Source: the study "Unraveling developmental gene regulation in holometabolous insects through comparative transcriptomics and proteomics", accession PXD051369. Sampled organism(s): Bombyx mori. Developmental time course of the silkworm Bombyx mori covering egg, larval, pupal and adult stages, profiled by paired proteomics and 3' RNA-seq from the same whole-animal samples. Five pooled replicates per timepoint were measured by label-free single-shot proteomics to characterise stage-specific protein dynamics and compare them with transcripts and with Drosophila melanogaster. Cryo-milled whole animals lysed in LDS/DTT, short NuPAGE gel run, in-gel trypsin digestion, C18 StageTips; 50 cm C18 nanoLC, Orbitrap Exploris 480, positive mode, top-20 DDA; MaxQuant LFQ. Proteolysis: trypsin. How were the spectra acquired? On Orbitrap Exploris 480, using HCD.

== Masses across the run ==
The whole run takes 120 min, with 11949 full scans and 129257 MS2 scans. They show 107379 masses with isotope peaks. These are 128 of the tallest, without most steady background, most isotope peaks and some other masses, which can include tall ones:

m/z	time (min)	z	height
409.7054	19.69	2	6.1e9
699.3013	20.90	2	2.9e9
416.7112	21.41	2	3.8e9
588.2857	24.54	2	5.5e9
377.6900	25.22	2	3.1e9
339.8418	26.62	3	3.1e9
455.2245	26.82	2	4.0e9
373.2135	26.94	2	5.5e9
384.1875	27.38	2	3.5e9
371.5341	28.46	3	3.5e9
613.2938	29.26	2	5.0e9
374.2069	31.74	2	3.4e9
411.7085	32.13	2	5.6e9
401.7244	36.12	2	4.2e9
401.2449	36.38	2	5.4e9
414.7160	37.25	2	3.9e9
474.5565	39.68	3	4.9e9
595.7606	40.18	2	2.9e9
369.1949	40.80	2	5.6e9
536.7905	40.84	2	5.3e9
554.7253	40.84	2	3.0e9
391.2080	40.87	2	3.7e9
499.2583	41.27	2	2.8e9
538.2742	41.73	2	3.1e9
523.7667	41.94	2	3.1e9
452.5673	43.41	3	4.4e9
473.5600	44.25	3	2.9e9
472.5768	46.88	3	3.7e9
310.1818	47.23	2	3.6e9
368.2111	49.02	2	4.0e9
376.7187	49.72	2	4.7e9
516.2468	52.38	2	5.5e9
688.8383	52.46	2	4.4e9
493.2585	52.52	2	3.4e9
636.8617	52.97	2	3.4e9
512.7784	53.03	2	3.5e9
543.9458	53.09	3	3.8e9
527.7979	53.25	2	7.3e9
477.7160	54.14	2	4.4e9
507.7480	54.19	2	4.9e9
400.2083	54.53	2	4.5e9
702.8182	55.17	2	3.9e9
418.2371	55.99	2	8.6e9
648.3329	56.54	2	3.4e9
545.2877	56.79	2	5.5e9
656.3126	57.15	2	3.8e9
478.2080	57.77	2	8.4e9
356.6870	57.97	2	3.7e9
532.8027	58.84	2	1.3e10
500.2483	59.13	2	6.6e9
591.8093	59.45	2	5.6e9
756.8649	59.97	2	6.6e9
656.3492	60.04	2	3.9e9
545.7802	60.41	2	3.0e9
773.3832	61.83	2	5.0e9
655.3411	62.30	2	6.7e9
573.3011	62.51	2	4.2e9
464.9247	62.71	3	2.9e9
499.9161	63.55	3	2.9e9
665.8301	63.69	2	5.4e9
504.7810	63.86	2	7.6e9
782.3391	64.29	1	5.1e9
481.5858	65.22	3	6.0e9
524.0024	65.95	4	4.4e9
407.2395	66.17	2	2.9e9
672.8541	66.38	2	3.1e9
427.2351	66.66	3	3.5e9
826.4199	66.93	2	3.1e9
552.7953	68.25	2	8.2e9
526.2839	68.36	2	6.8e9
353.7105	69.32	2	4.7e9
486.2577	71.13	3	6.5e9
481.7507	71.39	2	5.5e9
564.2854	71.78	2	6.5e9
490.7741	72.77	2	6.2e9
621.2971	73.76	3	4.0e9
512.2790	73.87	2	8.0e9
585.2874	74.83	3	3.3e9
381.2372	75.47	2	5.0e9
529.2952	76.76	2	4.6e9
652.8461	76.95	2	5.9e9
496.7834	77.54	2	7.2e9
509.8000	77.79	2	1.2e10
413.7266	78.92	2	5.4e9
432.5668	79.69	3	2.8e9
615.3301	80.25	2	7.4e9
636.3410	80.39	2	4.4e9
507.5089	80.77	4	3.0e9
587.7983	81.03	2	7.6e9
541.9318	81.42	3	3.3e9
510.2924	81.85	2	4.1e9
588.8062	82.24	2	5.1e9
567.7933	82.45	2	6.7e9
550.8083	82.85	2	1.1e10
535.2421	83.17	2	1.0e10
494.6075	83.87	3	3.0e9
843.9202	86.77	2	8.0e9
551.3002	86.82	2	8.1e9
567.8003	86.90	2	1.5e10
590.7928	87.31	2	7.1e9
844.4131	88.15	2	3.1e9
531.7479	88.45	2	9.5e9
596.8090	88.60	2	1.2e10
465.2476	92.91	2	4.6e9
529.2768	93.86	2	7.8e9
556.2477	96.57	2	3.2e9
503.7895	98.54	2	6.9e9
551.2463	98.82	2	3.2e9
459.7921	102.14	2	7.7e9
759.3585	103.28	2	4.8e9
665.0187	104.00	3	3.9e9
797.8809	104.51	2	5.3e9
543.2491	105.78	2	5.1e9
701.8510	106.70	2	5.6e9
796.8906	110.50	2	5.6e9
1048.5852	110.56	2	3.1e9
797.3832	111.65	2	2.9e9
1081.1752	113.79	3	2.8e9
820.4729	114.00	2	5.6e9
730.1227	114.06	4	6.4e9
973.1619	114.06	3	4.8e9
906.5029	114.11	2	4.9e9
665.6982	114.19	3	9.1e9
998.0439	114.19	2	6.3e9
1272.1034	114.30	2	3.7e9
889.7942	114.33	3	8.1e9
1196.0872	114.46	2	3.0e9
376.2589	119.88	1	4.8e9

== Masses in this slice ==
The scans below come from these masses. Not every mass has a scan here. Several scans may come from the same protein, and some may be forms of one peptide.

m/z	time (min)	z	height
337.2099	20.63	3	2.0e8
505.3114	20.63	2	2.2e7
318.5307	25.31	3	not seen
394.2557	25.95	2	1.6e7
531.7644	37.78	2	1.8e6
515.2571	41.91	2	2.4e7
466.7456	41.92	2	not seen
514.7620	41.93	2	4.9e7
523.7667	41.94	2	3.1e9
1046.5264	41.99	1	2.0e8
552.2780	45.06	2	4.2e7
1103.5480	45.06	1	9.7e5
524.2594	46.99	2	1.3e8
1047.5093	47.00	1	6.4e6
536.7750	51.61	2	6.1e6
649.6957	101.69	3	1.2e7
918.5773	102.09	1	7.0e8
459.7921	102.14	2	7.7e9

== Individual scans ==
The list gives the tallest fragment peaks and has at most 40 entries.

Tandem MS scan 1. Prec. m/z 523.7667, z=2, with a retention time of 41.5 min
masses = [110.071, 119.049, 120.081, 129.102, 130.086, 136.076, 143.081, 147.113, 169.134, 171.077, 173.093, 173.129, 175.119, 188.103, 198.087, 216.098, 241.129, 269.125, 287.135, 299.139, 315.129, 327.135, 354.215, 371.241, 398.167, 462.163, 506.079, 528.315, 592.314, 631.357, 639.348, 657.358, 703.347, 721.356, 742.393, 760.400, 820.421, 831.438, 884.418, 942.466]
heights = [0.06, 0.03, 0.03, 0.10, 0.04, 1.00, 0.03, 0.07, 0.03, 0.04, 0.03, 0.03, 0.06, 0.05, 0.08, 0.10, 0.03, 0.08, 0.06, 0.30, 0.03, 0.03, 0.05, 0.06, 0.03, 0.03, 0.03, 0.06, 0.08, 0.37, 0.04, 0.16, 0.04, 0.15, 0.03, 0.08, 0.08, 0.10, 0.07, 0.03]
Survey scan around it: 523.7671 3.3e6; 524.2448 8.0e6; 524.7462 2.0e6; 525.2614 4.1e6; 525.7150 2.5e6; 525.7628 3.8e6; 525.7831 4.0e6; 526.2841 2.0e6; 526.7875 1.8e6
Interpreted peaks: {"y1 +R": 175.12, "y3 +PV": 371.24, "y5 +PY": 631.36, "y6 +E": 760.40, "y7 +A": 831.44, "b2 +NT": 216.10, "b3 +A": 287.14, "y3-NH3": 354.22, "y6-H2O": 742.39, "b2-H2O": 198.09, "b3-H2O": 269.13, "b4-H2O": 398.17, "a2": 188.10, "int TA": 173.09, "imm(Y)": 136.08}
Leading candidate: NTAEPYPVR, 99%
Source protein: Vitellogenin (VG, Q27309)

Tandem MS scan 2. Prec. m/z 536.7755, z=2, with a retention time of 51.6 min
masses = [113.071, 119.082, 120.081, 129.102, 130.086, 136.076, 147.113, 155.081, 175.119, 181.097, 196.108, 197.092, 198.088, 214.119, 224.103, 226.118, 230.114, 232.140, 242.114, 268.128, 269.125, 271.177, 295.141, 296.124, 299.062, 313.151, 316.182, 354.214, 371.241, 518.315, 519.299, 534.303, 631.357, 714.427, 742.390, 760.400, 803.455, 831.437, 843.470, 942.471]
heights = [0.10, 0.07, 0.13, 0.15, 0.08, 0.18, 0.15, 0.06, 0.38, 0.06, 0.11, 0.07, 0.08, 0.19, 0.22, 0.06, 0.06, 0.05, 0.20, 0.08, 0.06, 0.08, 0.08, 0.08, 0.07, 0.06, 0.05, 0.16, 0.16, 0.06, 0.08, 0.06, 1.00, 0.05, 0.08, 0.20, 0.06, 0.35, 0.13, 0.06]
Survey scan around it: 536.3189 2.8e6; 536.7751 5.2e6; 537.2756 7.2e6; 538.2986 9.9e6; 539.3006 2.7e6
Compared with scan 1, the neutral mass is about 26.02 Da heavier. Shared peaks include that scan's y1, y3, y5, y6 and y7. Shifted by that mass: scan 1's b2 to 242.11, b3 to 313.15.
Interpreted peaks: {"y1 +R": 175.12, "y3 +PV": 371.24, "y4 +Y": 534.30, "y5 +P": 631.36, "y5^2": 316.18, "y6 +E": 760.40, "y7 +A": 831.44, "b2 +[Delta:H(2)C(2)]-NT": 242.11, "b3 +A": 313.15, "y3-NH3": 354.21, "y6-H2O": 742.39, "b2-H2O": 224.10, "b3-H2O": 295.14, "b3-NH3": 296.12, "a1": 113.07, "a2": 214.12, "imm(Y)": 136.08}
Leading candidate: [Delta:H(2)C(2)]-NTAEPYPVR, 90%
Source protein: Vitellogenin (VG, Q27309)

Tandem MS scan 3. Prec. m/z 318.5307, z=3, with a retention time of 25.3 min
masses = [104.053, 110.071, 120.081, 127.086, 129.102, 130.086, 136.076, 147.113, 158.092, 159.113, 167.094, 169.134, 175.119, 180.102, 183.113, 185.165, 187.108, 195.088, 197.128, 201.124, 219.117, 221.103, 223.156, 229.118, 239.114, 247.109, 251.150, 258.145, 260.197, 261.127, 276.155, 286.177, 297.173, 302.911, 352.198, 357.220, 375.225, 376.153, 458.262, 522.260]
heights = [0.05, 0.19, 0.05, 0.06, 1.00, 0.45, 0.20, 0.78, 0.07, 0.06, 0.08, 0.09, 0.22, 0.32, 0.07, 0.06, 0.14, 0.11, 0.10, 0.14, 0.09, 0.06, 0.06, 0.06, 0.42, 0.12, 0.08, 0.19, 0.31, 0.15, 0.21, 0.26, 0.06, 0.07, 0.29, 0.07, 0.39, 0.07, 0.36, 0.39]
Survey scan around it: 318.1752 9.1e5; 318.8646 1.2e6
Interpreted peaks: {"y1 +K": 147.11, "y2 +L": 260.20, "y3 +N[Deamidated]": 375.23, "b2 +TH": 239.11, "b3 +I": 352.20, "y1-H2O": 129.10, "y1-NH3": 130.09, "b2-H2O": 221.10, "imm(H)": 110.07}
Leading candidate: THIVKN[Deamidated]LK, 98%
Source protein: Vitellogenin (VG, Q27309)

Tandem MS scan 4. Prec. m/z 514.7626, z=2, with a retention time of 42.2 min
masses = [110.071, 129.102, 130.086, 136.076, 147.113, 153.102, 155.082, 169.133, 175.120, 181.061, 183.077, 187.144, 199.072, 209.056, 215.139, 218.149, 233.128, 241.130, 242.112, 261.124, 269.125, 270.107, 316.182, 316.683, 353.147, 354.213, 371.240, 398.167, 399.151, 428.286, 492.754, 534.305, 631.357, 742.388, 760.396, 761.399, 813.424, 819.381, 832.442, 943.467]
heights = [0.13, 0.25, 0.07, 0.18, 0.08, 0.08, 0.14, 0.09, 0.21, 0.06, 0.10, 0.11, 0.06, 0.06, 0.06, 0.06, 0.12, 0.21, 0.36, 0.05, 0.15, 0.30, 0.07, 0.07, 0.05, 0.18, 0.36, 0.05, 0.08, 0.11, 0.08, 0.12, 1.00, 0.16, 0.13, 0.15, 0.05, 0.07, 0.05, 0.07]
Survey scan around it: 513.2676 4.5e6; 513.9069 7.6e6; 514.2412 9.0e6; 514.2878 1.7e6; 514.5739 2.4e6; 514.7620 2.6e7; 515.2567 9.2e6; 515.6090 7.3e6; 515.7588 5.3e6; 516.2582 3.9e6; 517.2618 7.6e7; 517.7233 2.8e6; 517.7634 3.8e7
Compared with scan 1, this peptide measures about 18.01 Da lighter. Recurring here: that scan's y1, y3 and y5. Moved by the same mass: scan 1's y6 to 742.39, y7 to 813.42.
Interpreted peaks: {"y1 +R": 175.12, "y3 +PV": 371.24, "y4 +Y": 534.31, "y5 +P": 631.36, "y5^2": 316.18, "y6 +E[Dehydrated]": 742.39, "y7 +A": 813.42, "b4": 398.17, "y3-NH3": 354.21, "b2-NH3": 199.07, "b3-H2O": 269.13, "b3-NH3": 270.11, "int AE[Dehydrated]-CO": 155.08, "int AE[Dehydrated]": 183.08, "int PY-CO": 233.13, "int PY": 261.12, "imm(Y)": 136.08}
Leading candidate: NTAE[Dehydrated]PYPVR, 65% or NT[Dehydrated]AEPYPVR, 20% or something else, 15%
Source protein: Vitellogenin (VG, Q27309)

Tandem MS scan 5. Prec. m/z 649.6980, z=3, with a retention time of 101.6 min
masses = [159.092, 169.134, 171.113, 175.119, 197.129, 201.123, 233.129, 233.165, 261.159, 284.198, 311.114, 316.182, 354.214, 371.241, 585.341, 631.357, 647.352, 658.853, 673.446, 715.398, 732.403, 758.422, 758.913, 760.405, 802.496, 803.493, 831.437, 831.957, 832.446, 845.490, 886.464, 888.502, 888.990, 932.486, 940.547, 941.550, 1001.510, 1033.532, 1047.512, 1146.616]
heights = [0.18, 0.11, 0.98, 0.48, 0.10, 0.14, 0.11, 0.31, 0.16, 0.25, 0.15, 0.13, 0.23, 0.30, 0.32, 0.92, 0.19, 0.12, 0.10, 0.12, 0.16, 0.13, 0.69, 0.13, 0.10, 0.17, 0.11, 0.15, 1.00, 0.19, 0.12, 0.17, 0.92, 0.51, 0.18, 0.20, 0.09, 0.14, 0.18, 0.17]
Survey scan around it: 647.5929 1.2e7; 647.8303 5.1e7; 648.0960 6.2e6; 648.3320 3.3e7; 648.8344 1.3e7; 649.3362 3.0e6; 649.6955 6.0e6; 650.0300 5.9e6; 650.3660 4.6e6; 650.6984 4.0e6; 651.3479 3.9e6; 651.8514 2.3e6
Compared with scan 1, the neutral mass is about 900.55 Da heavier. Recurring here: that scan's y1, y3, y5, y6 and y7.
Interpreted peaks: {"y1 +R": 175.12, "y3 +PV": 371.24, "y5 +PY": 631.36, "y5^2": 316.18, "y6 +E": 760.41, "y7 +A": 831.44, "y8 +T": 932.49, "y9 +N[Deamidated]": 1047.51, "y12^2 +ILR": 715.40, "y13^2 +S": 758.91, "y14^2 +F": 832.45, "y15^2 +L": 888.99, "b2 +AV": 171.11, "b3 +L": 284.20, "y3-NH3": 354.21, "b11-H2O^2": 585.34, "int PV-CO": 169.13, "int PV": 197.13, "int SI": 201.12, "int LF-CO": 233.17, "int LF": 261.16}
Leading candidate: AVLFSILRN[Deamidated]TAEPYPVR, 98%
Source protein: Vitellogenin (VG, Q27309)

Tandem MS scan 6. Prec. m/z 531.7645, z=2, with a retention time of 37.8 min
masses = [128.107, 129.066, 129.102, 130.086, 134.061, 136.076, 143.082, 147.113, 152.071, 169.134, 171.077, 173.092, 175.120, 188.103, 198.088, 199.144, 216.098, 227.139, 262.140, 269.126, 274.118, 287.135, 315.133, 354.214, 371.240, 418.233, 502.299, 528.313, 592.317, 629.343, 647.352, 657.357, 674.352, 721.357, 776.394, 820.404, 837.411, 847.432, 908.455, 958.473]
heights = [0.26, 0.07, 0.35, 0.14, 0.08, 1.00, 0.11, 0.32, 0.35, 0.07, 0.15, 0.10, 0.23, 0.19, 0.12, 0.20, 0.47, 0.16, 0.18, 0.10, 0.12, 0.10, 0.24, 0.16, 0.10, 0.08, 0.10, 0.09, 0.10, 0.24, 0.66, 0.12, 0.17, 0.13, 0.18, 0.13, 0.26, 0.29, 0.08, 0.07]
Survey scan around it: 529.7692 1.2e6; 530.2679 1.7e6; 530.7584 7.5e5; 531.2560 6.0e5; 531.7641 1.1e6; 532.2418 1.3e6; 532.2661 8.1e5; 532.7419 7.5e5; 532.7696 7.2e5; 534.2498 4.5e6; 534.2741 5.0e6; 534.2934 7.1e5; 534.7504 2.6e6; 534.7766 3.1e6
Against scan 1, the neutral mass is about 16.00 Da heavier. Shared peaks include that scan's b2, b3, y1 and y3. Shifted by that mass: scan 1's y5 to 647.35, y6 to 776.39, y7 to 847.43.
Interpreted peaks: {"y1 +R": 175.12, "y3 +PV": 371.24, "y5 +P[Oxidation]Y": 647.35, "y6 +E": 776.39, "y7 +A": 847.43, "b2 +NT": 216.10, "b3 +A": 287.14, "y3-NH3": 354.21, "b2-H2O": 198.09, "b3-H2O": 269.13, "a2": 188.10, "int TA": 173.09, "imm(Y)": 136.08}
Leading candidate: NTAEP[Oxidation]YPVR, 70% or something else, 30%
Source protein: Vitellogenin (VG, Q27309), if the peptide is right

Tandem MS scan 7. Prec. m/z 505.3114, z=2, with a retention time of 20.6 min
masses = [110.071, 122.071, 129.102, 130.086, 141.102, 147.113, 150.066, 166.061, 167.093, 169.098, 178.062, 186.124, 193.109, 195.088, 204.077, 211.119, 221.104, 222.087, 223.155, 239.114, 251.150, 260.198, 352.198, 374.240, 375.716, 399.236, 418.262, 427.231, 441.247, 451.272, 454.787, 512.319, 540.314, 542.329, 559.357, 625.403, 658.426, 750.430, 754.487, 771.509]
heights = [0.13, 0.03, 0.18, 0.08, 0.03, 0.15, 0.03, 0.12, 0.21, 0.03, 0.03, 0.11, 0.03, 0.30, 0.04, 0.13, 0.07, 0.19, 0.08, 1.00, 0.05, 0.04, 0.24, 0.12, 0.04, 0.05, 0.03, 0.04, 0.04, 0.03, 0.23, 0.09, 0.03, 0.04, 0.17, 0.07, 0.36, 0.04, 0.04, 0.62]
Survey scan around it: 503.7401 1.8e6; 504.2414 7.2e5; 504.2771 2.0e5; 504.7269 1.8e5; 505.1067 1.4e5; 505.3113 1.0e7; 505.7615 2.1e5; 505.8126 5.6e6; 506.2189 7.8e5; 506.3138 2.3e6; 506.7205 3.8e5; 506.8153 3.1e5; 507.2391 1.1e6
Relative to scan 3, this peptide measures about 56.04 Da heavier. The peaks in common include that scan's b2, b3, y1 and y2.
Interpreted peaks: {"y1 +K": 147.11, "y2 +L": 260.20, "y3 +N": 374.24, "y4 +K[Carbamidomethyl]": 559.36, "y5 +V": 658.43, "y6 +I": 771.51, "y7^2 +H": 454.79, "b2 +TH": 239.11, "b3 +I": 352.20, "b6 +VK[Carbamidomethyl]N": 750.43, "b6^2": 375.72, "y1-H2O": 129.10, "y1-NH3": 130.09, "y4-NH3": 542.33, "y6-NH3": 754.49, "b2-H2O": 221.10, "a2": 211.12, "int HI-CO": 223.16, "int HI": 251.15, "int VK[Carbamidomethyl]N": 399.24, "int IVK[Carbamidomethyl]N": 512.32, "imm(H)": 110.07}
Leading candidate: THIVK[Carbamidomethyl]NLK, 90%
Source protein: Vitellogenin (VG, Q27309)

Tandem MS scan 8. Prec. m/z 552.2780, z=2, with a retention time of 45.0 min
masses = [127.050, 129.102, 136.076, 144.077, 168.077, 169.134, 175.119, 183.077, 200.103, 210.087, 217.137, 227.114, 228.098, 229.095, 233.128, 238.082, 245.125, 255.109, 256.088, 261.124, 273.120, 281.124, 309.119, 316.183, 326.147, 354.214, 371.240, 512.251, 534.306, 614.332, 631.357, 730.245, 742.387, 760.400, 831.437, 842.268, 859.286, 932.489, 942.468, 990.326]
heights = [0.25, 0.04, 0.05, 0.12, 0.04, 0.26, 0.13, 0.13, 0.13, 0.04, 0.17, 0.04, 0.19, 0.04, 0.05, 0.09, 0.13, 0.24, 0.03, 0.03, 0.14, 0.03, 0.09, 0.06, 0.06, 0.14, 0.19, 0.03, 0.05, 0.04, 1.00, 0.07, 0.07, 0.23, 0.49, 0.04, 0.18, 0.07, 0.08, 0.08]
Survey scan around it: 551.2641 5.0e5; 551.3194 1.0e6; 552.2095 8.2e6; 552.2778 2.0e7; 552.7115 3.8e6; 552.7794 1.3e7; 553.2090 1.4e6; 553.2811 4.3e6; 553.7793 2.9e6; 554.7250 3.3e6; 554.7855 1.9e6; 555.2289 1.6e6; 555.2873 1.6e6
Relative to scan 1, the neutral mass is about 57.02 Da heavier. Recurring here: scan 1's y1, y3, y5, y6 and y7. Moved by the same mass: scan 1's b2 to 273.12.
Interpreted peaks: {"y1 +R": 175.12, "y3 +PV": 371.24, "y4 +Y": 534.31, "y5 +P": 631.36, "y5^2": 316.18, "y6 +E": 760.40, "y7 +A": 831.44, "y8 +T": 932.49, "b2 +[Carbamidomethyl]-NT": 273.12, "y3-NH3": 354.21, "y5-NH3": 614.33, "y6-H2O": 742.39, "b2-H2O": 255.11, "b3-H2O": 326.15, "a1": 144.08, "a2": 245.13, "int PY-CO": 233.13, "int PY": 261.12, "imm(Y)": 136.08}
Leading candidate: [Carbamidomethyl]-NTAEPYPVR, 90%
Source protein: Vitellogenin (VG, Q27309)

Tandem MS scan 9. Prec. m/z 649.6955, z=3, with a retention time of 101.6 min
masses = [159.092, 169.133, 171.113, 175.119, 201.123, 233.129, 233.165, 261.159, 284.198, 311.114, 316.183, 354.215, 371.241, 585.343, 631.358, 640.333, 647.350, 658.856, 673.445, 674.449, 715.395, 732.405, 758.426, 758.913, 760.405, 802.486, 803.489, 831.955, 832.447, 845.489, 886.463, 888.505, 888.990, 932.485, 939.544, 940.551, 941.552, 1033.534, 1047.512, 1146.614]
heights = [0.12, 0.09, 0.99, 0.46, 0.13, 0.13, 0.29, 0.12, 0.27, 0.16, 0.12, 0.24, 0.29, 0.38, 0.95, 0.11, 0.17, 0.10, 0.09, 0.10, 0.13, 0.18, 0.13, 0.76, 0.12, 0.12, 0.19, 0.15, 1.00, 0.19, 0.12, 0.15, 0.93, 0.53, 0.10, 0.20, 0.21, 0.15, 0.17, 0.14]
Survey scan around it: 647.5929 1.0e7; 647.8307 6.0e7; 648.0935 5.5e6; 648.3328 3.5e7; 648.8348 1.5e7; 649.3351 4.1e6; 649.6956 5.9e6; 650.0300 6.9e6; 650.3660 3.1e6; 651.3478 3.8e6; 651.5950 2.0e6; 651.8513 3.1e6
The same precursor as scan 5 and at about the same time. The peaks in common include that scan's y5^2, y6, y8, y9, y12^2, y13^2, y14^2 and y15^2.
Interpreted peaks: {"y1 +R": 175.12, "y3 +PV": 371.24, "y5 +PY": 631.36, "y5^2": 316.18, "y6 +E": 760.41, "y8 +TA": 932.49, "y9 +N[Deamidated]": 1047.51, "y12^2 +ILR": 715.40, "y13^2 +S": 758.91, "y14^2 +F": 832.45, "y15^2 +L": 888.99, "b2 +AV": 171.11, "b3 +L": 284.20, "y3-NH3": 354.22, "b11-H2O^2": 585.34, "int SI": 201.12, "int LF-CO": 233.17, "int LF": 261.16}
Leading candidate: AVLFSILRN[Deamidated]TAEPYPVR, 98%
Source protein: Vitellogenin (VG, Q27309)

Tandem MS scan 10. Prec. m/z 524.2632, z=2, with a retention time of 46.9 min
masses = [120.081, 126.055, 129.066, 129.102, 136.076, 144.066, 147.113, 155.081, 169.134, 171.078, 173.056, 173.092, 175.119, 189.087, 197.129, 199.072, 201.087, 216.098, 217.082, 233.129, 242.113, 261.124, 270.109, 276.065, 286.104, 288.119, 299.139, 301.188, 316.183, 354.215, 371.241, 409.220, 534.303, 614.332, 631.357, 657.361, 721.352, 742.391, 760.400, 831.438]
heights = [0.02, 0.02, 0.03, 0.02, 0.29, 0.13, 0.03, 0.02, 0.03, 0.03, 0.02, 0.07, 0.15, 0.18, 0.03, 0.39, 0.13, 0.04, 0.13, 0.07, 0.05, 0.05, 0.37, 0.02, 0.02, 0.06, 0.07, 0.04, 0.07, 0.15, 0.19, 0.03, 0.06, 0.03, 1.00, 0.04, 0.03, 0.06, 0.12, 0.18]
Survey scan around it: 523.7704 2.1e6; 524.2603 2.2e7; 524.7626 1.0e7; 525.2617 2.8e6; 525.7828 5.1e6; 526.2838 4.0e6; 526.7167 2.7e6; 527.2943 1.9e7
Relative to scan 1, this peptide measures about 0.99 Da heavier. The peaks in common include scan 1's y1, y3, y5, y6 and y7.
Interpreted peaks: {"y1 +R": 175.12, "y3 +PV": 371.24, "y4 +Y": 534.30, "y5 +P": 631.36, "y5^2": 316.18, "y6 +E": 760.40, "y7 +A": 831.44, "b2 +N[Deamidated]T": 217.08, "b3 +A": 288.12, "y3-NH3": 354.22, "y5-NH3": 614.33, "y6-H2O": 742.39, "b2-H2O": 199.07, "b3-H2O": 270.11, "a2": 189.09, "int TA-H2O": 155.08, "int PV-CO": 169.13, "int TA": 173.09, "int PV": 197.13, "int AE": 201.09, "int PY-CO": 233.13, "int PY": 261.12, "imm(Y)": 136.08}
Leading candidate: N[Deamidated]TAEPYPVR, 90%
Source protein: Vitellogenin (VG, Q27309)

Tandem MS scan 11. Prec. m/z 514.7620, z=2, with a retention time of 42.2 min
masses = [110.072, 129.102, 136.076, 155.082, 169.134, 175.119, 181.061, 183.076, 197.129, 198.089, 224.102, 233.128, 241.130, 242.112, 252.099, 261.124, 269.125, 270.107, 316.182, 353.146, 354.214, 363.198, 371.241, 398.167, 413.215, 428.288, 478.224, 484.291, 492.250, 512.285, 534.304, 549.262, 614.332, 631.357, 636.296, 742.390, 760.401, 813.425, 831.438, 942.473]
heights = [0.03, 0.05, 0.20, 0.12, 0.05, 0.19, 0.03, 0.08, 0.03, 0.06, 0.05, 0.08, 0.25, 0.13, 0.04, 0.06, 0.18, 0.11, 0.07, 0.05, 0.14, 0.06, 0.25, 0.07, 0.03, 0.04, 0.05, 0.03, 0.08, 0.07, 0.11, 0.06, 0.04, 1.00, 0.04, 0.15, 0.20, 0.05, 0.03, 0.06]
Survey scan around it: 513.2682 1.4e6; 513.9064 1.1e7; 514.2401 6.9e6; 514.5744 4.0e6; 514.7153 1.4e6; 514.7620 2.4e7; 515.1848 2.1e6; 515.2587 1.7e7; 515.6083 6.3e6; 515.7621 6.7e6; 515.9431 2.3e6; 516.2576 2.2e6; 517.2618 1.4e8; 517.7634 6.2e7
Relative to scan 1, the neutral mass is about 18.01 Da lighter. Recurring here: scan 1's y1, y3, y5, y6 and y7. Shifted by that mass: that scan's b2 to 198.09, b3 to 269.13.
Interpreted peaks: {"y1 +R": 175.12, "y3 +PV": 371.24, "y4 +Y": 534.30, "y5 +P": 631.36, "y5^2": 316.18, "y6 +E": 760.40, "y7 +A": 831.44, "b2 +NT[Dehydrated]": 198.09, "b3 +A": 269.13, "b4 +E": 398.17, "y3-NH3": 354.21, "y5-NH3": 614.33, "y6-H2O": 742.39, "y7-H2O": 813.43, "b2-NH3": 181.06, "b3-NH3": 252.10, "a3": 241.13, "int T[Dehydrated]A": 155.08, "int PV-CO": 169.13, "int PV": 197.13, "int PY-CO": 233.13, "int PY": 261.12, "imm(Y)": 136.08}
Leading candidate: NT[Dehydrated]AEPYPVR, 85% or something else, 15%
Source protein: Vitellogenin (VG, Q27309)

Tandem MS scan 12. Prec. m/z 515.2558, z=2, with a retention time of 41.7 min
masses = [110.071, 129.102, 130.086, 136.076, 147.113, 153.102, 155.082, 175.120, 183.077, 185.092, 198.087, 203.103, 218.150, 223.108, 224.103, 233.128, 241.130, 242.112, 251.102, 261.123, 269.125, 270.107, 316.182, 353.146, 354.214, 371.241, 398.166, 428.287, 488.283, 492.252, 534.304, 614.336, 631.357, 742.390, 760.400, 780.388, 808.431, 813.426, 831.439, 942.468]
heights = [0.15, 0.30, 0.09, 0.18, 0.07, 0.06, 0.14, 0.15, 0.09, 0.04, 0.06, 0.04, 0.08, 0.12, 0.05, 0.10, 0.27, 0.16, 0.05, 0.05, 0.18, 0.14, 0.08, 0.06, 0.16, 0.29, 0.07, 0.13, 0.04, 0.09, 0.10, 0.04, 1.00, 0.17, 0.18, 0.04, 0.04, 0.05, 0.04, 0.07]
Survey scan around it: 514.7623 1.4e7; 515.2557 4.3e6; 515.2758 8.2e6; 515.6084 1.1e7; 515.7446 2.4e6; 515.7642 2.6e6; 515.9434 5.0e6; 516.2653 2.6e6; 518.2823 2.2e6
Relative to scan 1, this peptide measures about 17.02 Da lighter. Recurring here: scan 1's y1, y3, y5, y6 and y7. Shifted by that mass: scan 1's b3 to 270.11.
Interpreted peaks: {"y1 +R": 175.12, "y3 +PV": 371.24, "y4 +Y": 534.30, "y5 +P": 631.36, "y5^2": 316.18, "y6 +E": 760.40, "y7 +A": 831.44, "b3 +N[Ammonia-loss]TA": 270.11, "y3-NH3": 354.21, "y5-NH3": 614.34, "y6-H2O": 742.39, "y7-H2O": 813.43, "a3": 242.11, "int PY-CO": 233.13, "int PY": 261.12, "imm(Y)": 136.08}
Leading candidate: N[Ammonia-loss]TAEPYPVR, 75% or something else, 25%
Source protein: Vitellogenin (VG, Q27309), if the peptide is right

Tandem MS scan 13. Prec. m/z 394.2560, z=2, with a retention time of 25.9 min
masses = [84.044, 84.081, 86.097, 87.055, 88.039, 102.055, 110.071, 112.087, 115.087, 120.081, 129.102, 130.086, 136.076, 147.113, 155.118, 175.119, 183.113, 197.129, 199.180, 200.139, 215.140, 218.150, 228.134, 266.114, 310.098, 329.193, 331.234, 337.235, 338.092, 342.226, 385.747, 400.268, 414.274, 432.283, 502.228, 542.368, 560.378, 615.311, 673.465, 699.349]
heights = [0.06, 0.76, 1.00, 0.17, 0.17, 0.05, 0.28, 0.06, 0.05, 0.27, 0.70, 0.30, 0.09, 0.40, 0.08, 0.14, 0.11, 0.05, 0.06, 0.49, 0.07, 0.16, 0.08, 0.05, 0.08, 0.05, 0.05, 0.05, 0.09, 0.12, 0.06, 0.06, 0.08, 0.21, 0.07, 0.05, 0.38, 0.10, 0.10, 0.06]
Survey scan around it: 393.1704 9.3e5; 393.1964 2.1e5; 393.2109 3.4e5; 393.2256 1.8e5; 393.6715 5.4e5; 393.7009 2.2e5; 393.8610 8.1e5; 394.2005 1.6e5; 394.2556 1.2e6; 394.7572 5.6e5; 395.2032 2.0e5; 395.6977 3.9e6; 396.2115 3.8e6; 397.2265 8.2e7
Interpreted peaks: {"y1 +K": 147.11, "y2 +A": 218.15, "y3 +L": 331.23, "y4 +T": 432.28, "y5 +K": 560.38, "y6 +L": 673.47, "y6^2": 337.24, "b2 +NL": 228.13, "y1-H2O": 129.10, "y1-NH3": 130.09, "y4-H2O": 414.27, "y5-H2O": 542.37, "a1": 87.06, "a2": 200.14, "prec-NH3^2": 385.75, "int TL-H2O": 197.13, "int TL": 215.14, "imm(K-NH3)": 84.08, "imm(L/I)": 86.10}
Leading candidate: NLKTLAK, 99%
Source protein: Vitellogenin (VG, Q27309)

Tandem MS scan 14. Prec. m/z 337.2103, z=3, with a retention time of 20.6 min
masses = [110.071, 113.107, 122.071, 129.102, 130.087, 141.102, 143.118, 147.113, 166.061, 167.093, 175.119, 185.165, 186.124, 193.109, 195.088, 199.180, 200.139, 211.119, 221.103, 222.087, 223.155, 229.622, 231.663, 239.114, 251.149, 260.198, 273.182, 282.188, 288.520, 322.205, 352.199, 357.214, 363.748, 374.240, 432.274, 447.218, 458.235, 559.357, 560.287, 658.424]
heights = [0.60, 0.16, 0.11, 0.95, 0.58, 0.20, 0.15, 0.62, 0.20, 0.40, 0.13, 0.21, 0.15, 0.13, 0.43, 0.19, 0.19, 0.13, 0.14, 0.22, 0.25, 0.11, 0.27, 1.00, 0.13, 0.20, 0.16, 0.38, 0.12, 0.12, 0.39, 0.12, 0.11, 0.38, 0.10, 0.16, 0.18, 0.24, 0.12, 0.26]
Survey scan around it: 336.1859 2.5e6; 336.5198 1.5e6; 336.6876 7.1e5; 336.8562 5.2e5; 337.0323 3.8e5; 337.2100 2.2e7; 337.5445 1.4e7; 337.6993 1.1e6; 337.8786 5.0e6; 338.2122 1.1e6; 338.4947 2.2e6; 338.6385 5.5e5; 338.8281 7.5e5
The same neutral mass as scan 7, in a different charge state and at about the same time. Recurring here: that scan's b2, b3, y1, y2, y3, y4 and y5.
Interpreted peaks: {"y1 +K": 147.11, "y2 +L": 260.20, "y3 +N": 374.24, "y4 +K[Carbamidomethyl]": 559.36, "y5 +V": 658.42, "b2 +TH": 239.11, "b3 +I": 352.20, "y1-H2O": 129.10, "y1-NH3": 130.09, "y3-NH3": 357.21, "b2-H2O": 221.10, "a2": 211.12, "int HI-CO": 223.16, "int HI": 251.15, "imm(H)": 110.07}
Leading candidate: THIVK[Carbamidomethyl]NLK, 90%
Source protein: Vitellogenin (VG, Q27309)

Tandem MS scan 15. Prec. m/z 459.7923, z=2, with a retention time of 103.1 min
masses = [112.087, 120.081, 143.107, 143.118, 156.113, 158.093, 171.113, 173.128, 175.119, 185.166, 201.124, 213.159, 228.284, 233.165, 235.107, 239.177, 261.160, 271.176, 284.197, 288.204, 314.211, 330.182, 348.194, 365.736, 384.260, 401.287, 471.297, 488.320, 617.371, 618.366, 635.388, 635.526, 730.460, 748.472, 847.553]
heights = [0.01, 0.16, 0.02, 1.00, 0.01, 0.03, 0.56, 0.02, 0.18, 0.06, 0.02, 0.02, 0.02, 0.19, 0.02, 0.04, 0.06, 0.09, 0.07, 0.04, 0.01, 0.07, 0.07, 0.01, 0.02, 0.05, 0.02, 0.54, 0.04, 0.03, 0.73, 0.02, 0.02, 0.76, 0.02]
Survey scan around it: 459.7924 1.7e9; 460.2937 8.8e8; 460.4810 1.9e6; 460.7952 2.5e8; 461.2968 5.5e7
Relative to scan 9, this peptide measures about 1028.49 Da lighter. Shared peaks include that scan's b2, b3 and y1.
Interpreted peaks: {"y1 +R": 175.12, "y2 +L": 288.20, "y3 +I": 401.29, "y4 +S": 488.32, "y5 +F": 635.39, "y6 +L": 748.47, "b2 +AV": 171.11, "b3 +L": 284.20, "y1-NH3": 158.09, "y2-NH3": 271.18, "y3-NH3": 384.26, "y4-NH3": 471.30, "y5-NH3": 618.37, "y6-H2O": 730.46, "y6-H2O^2": 365.74, "a2": 143.12, "int SI-CO": 173.13, "int VL-CO": 185.17, "int SI": 201.12, "int VL": 213.16, "int LF-CO": 233.17, "int FS": 235.11, "int LF": 261.16, "int LFS-H2O": 330.18, "int LFS": 348.19, "imm(R-NH3)": 112.09, "imm(F)": 120.08}
Leading candidate: AVLFSILR, 99%
Source protein: Vitellogenin (VG, Q27309)

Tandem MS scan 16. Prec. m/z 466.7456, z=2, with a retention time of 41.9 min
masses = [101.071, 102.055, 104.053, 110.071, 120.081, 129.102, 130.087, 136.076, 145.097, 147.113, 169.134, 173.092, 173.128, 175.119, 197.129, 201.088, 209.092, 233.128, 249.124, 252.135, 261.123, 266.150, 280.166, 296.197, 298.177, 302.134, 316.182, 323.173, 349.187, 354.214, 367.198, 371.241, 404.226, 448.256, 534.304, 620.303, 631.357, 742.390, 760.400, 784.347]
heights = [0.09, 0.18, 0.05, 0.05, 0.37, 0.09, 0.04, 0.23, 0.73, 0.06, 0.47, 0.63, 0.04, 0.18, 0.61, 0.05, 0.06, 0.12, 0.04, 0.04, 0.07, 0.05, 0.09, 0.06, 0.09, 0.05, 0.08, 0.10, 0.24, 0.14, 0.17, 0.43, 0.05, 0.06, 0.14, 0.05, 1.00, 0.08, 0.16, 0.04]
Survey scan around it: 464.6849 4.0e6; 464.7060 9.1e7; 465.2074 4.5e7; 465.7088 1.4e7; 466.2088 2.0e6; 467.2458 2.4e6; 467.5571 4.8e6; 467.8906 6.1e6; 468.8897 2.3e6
Compared with scan 1, this peptide measures about 114.04 Da lighter. Shared peaks include that scan's y1, y3, y5 and y6. Moved by the same mass: that scan's b3 to 173.09 (b2 here).
Interpreted peaks: {"y1 +R": 175.12, "y3 +PV": 371.24, "y4 +Y": 534.30, "y5 +P": 631.36, "y5^2": 316.18, "y6 +E": 760.40, "b2 +TA": 173.09, "b3 +E": 302.13, "y3-NH3": 354.21, "y6-H2O": 742.39, "a2": 145.10, "int PV-CO": 169.13, "int PV": 197.13, "int AE": 201.09, "int PY-CO": 233.13, "int PY": 261.12, "imm(E)": 102.06, "imm(Y)": 136.08}
Leading candidate: TAEPYPVR, 99%
Source protein: Vitellogenin (VG, Q27309)

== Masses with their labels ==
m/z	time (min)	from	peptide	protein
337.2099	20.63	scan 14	THIVK[Carbamidomethyl]NLK	VG
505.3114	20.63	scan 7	THIVK[Carbamidomethyl]NLK	VG
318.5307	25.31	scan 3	THIVKN[Deamidated]LK	VG
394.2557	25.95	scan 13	NLKTLAK	VG
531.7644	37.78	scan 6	NTAEP[Oxidation]YPVR (uncertain)	VG, if the peptide is right
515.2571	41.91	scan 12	N[Ammonia-loss]TAEPYPVR (uncertain)	VG, if the peptide is right
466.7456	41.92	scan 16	TAEPYPVR	VG
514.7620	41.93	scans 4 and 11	NT[Dehydrated]AEPYPVR	VG
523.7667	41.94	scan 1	NTAEPYPVR	VG
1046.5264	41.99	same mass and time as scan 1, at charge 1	NTAEPYPVR	VG
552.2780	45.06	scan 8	[Carbamidomethyl]-NTAEPYPVR	VG
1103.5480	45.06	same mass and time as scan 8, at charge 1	[Carbamidomethyl]-NTAEPYPVR	VG
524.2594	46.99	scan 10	N[Deamidated]TAEPYPVR	VG
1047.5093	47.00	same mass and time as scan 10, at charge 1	N[Deamidated]TAEPYPVR	VG
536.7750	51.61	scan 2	[Delta:H(2)C(2)]-NTAEPYPVR	VG
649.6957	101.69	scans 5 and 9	AVLFSILRN[Deamidated]TAEPYPVR	VG
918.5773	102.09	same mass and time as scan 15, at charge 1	AVLFSILR	VG
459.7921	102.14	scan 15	AVLFSILR	VG

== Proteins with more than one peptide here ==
- Scans 1, 2, 3, 4, 5, 7, 8, 9, 10, 11, 13, 14, 15 and 16: 6 peptides of Vitellogenin (VG, Q27309). These scans cover residues 669-680 and 688-704 of its 1782 residues. Scans 6 and 12 may belong here too.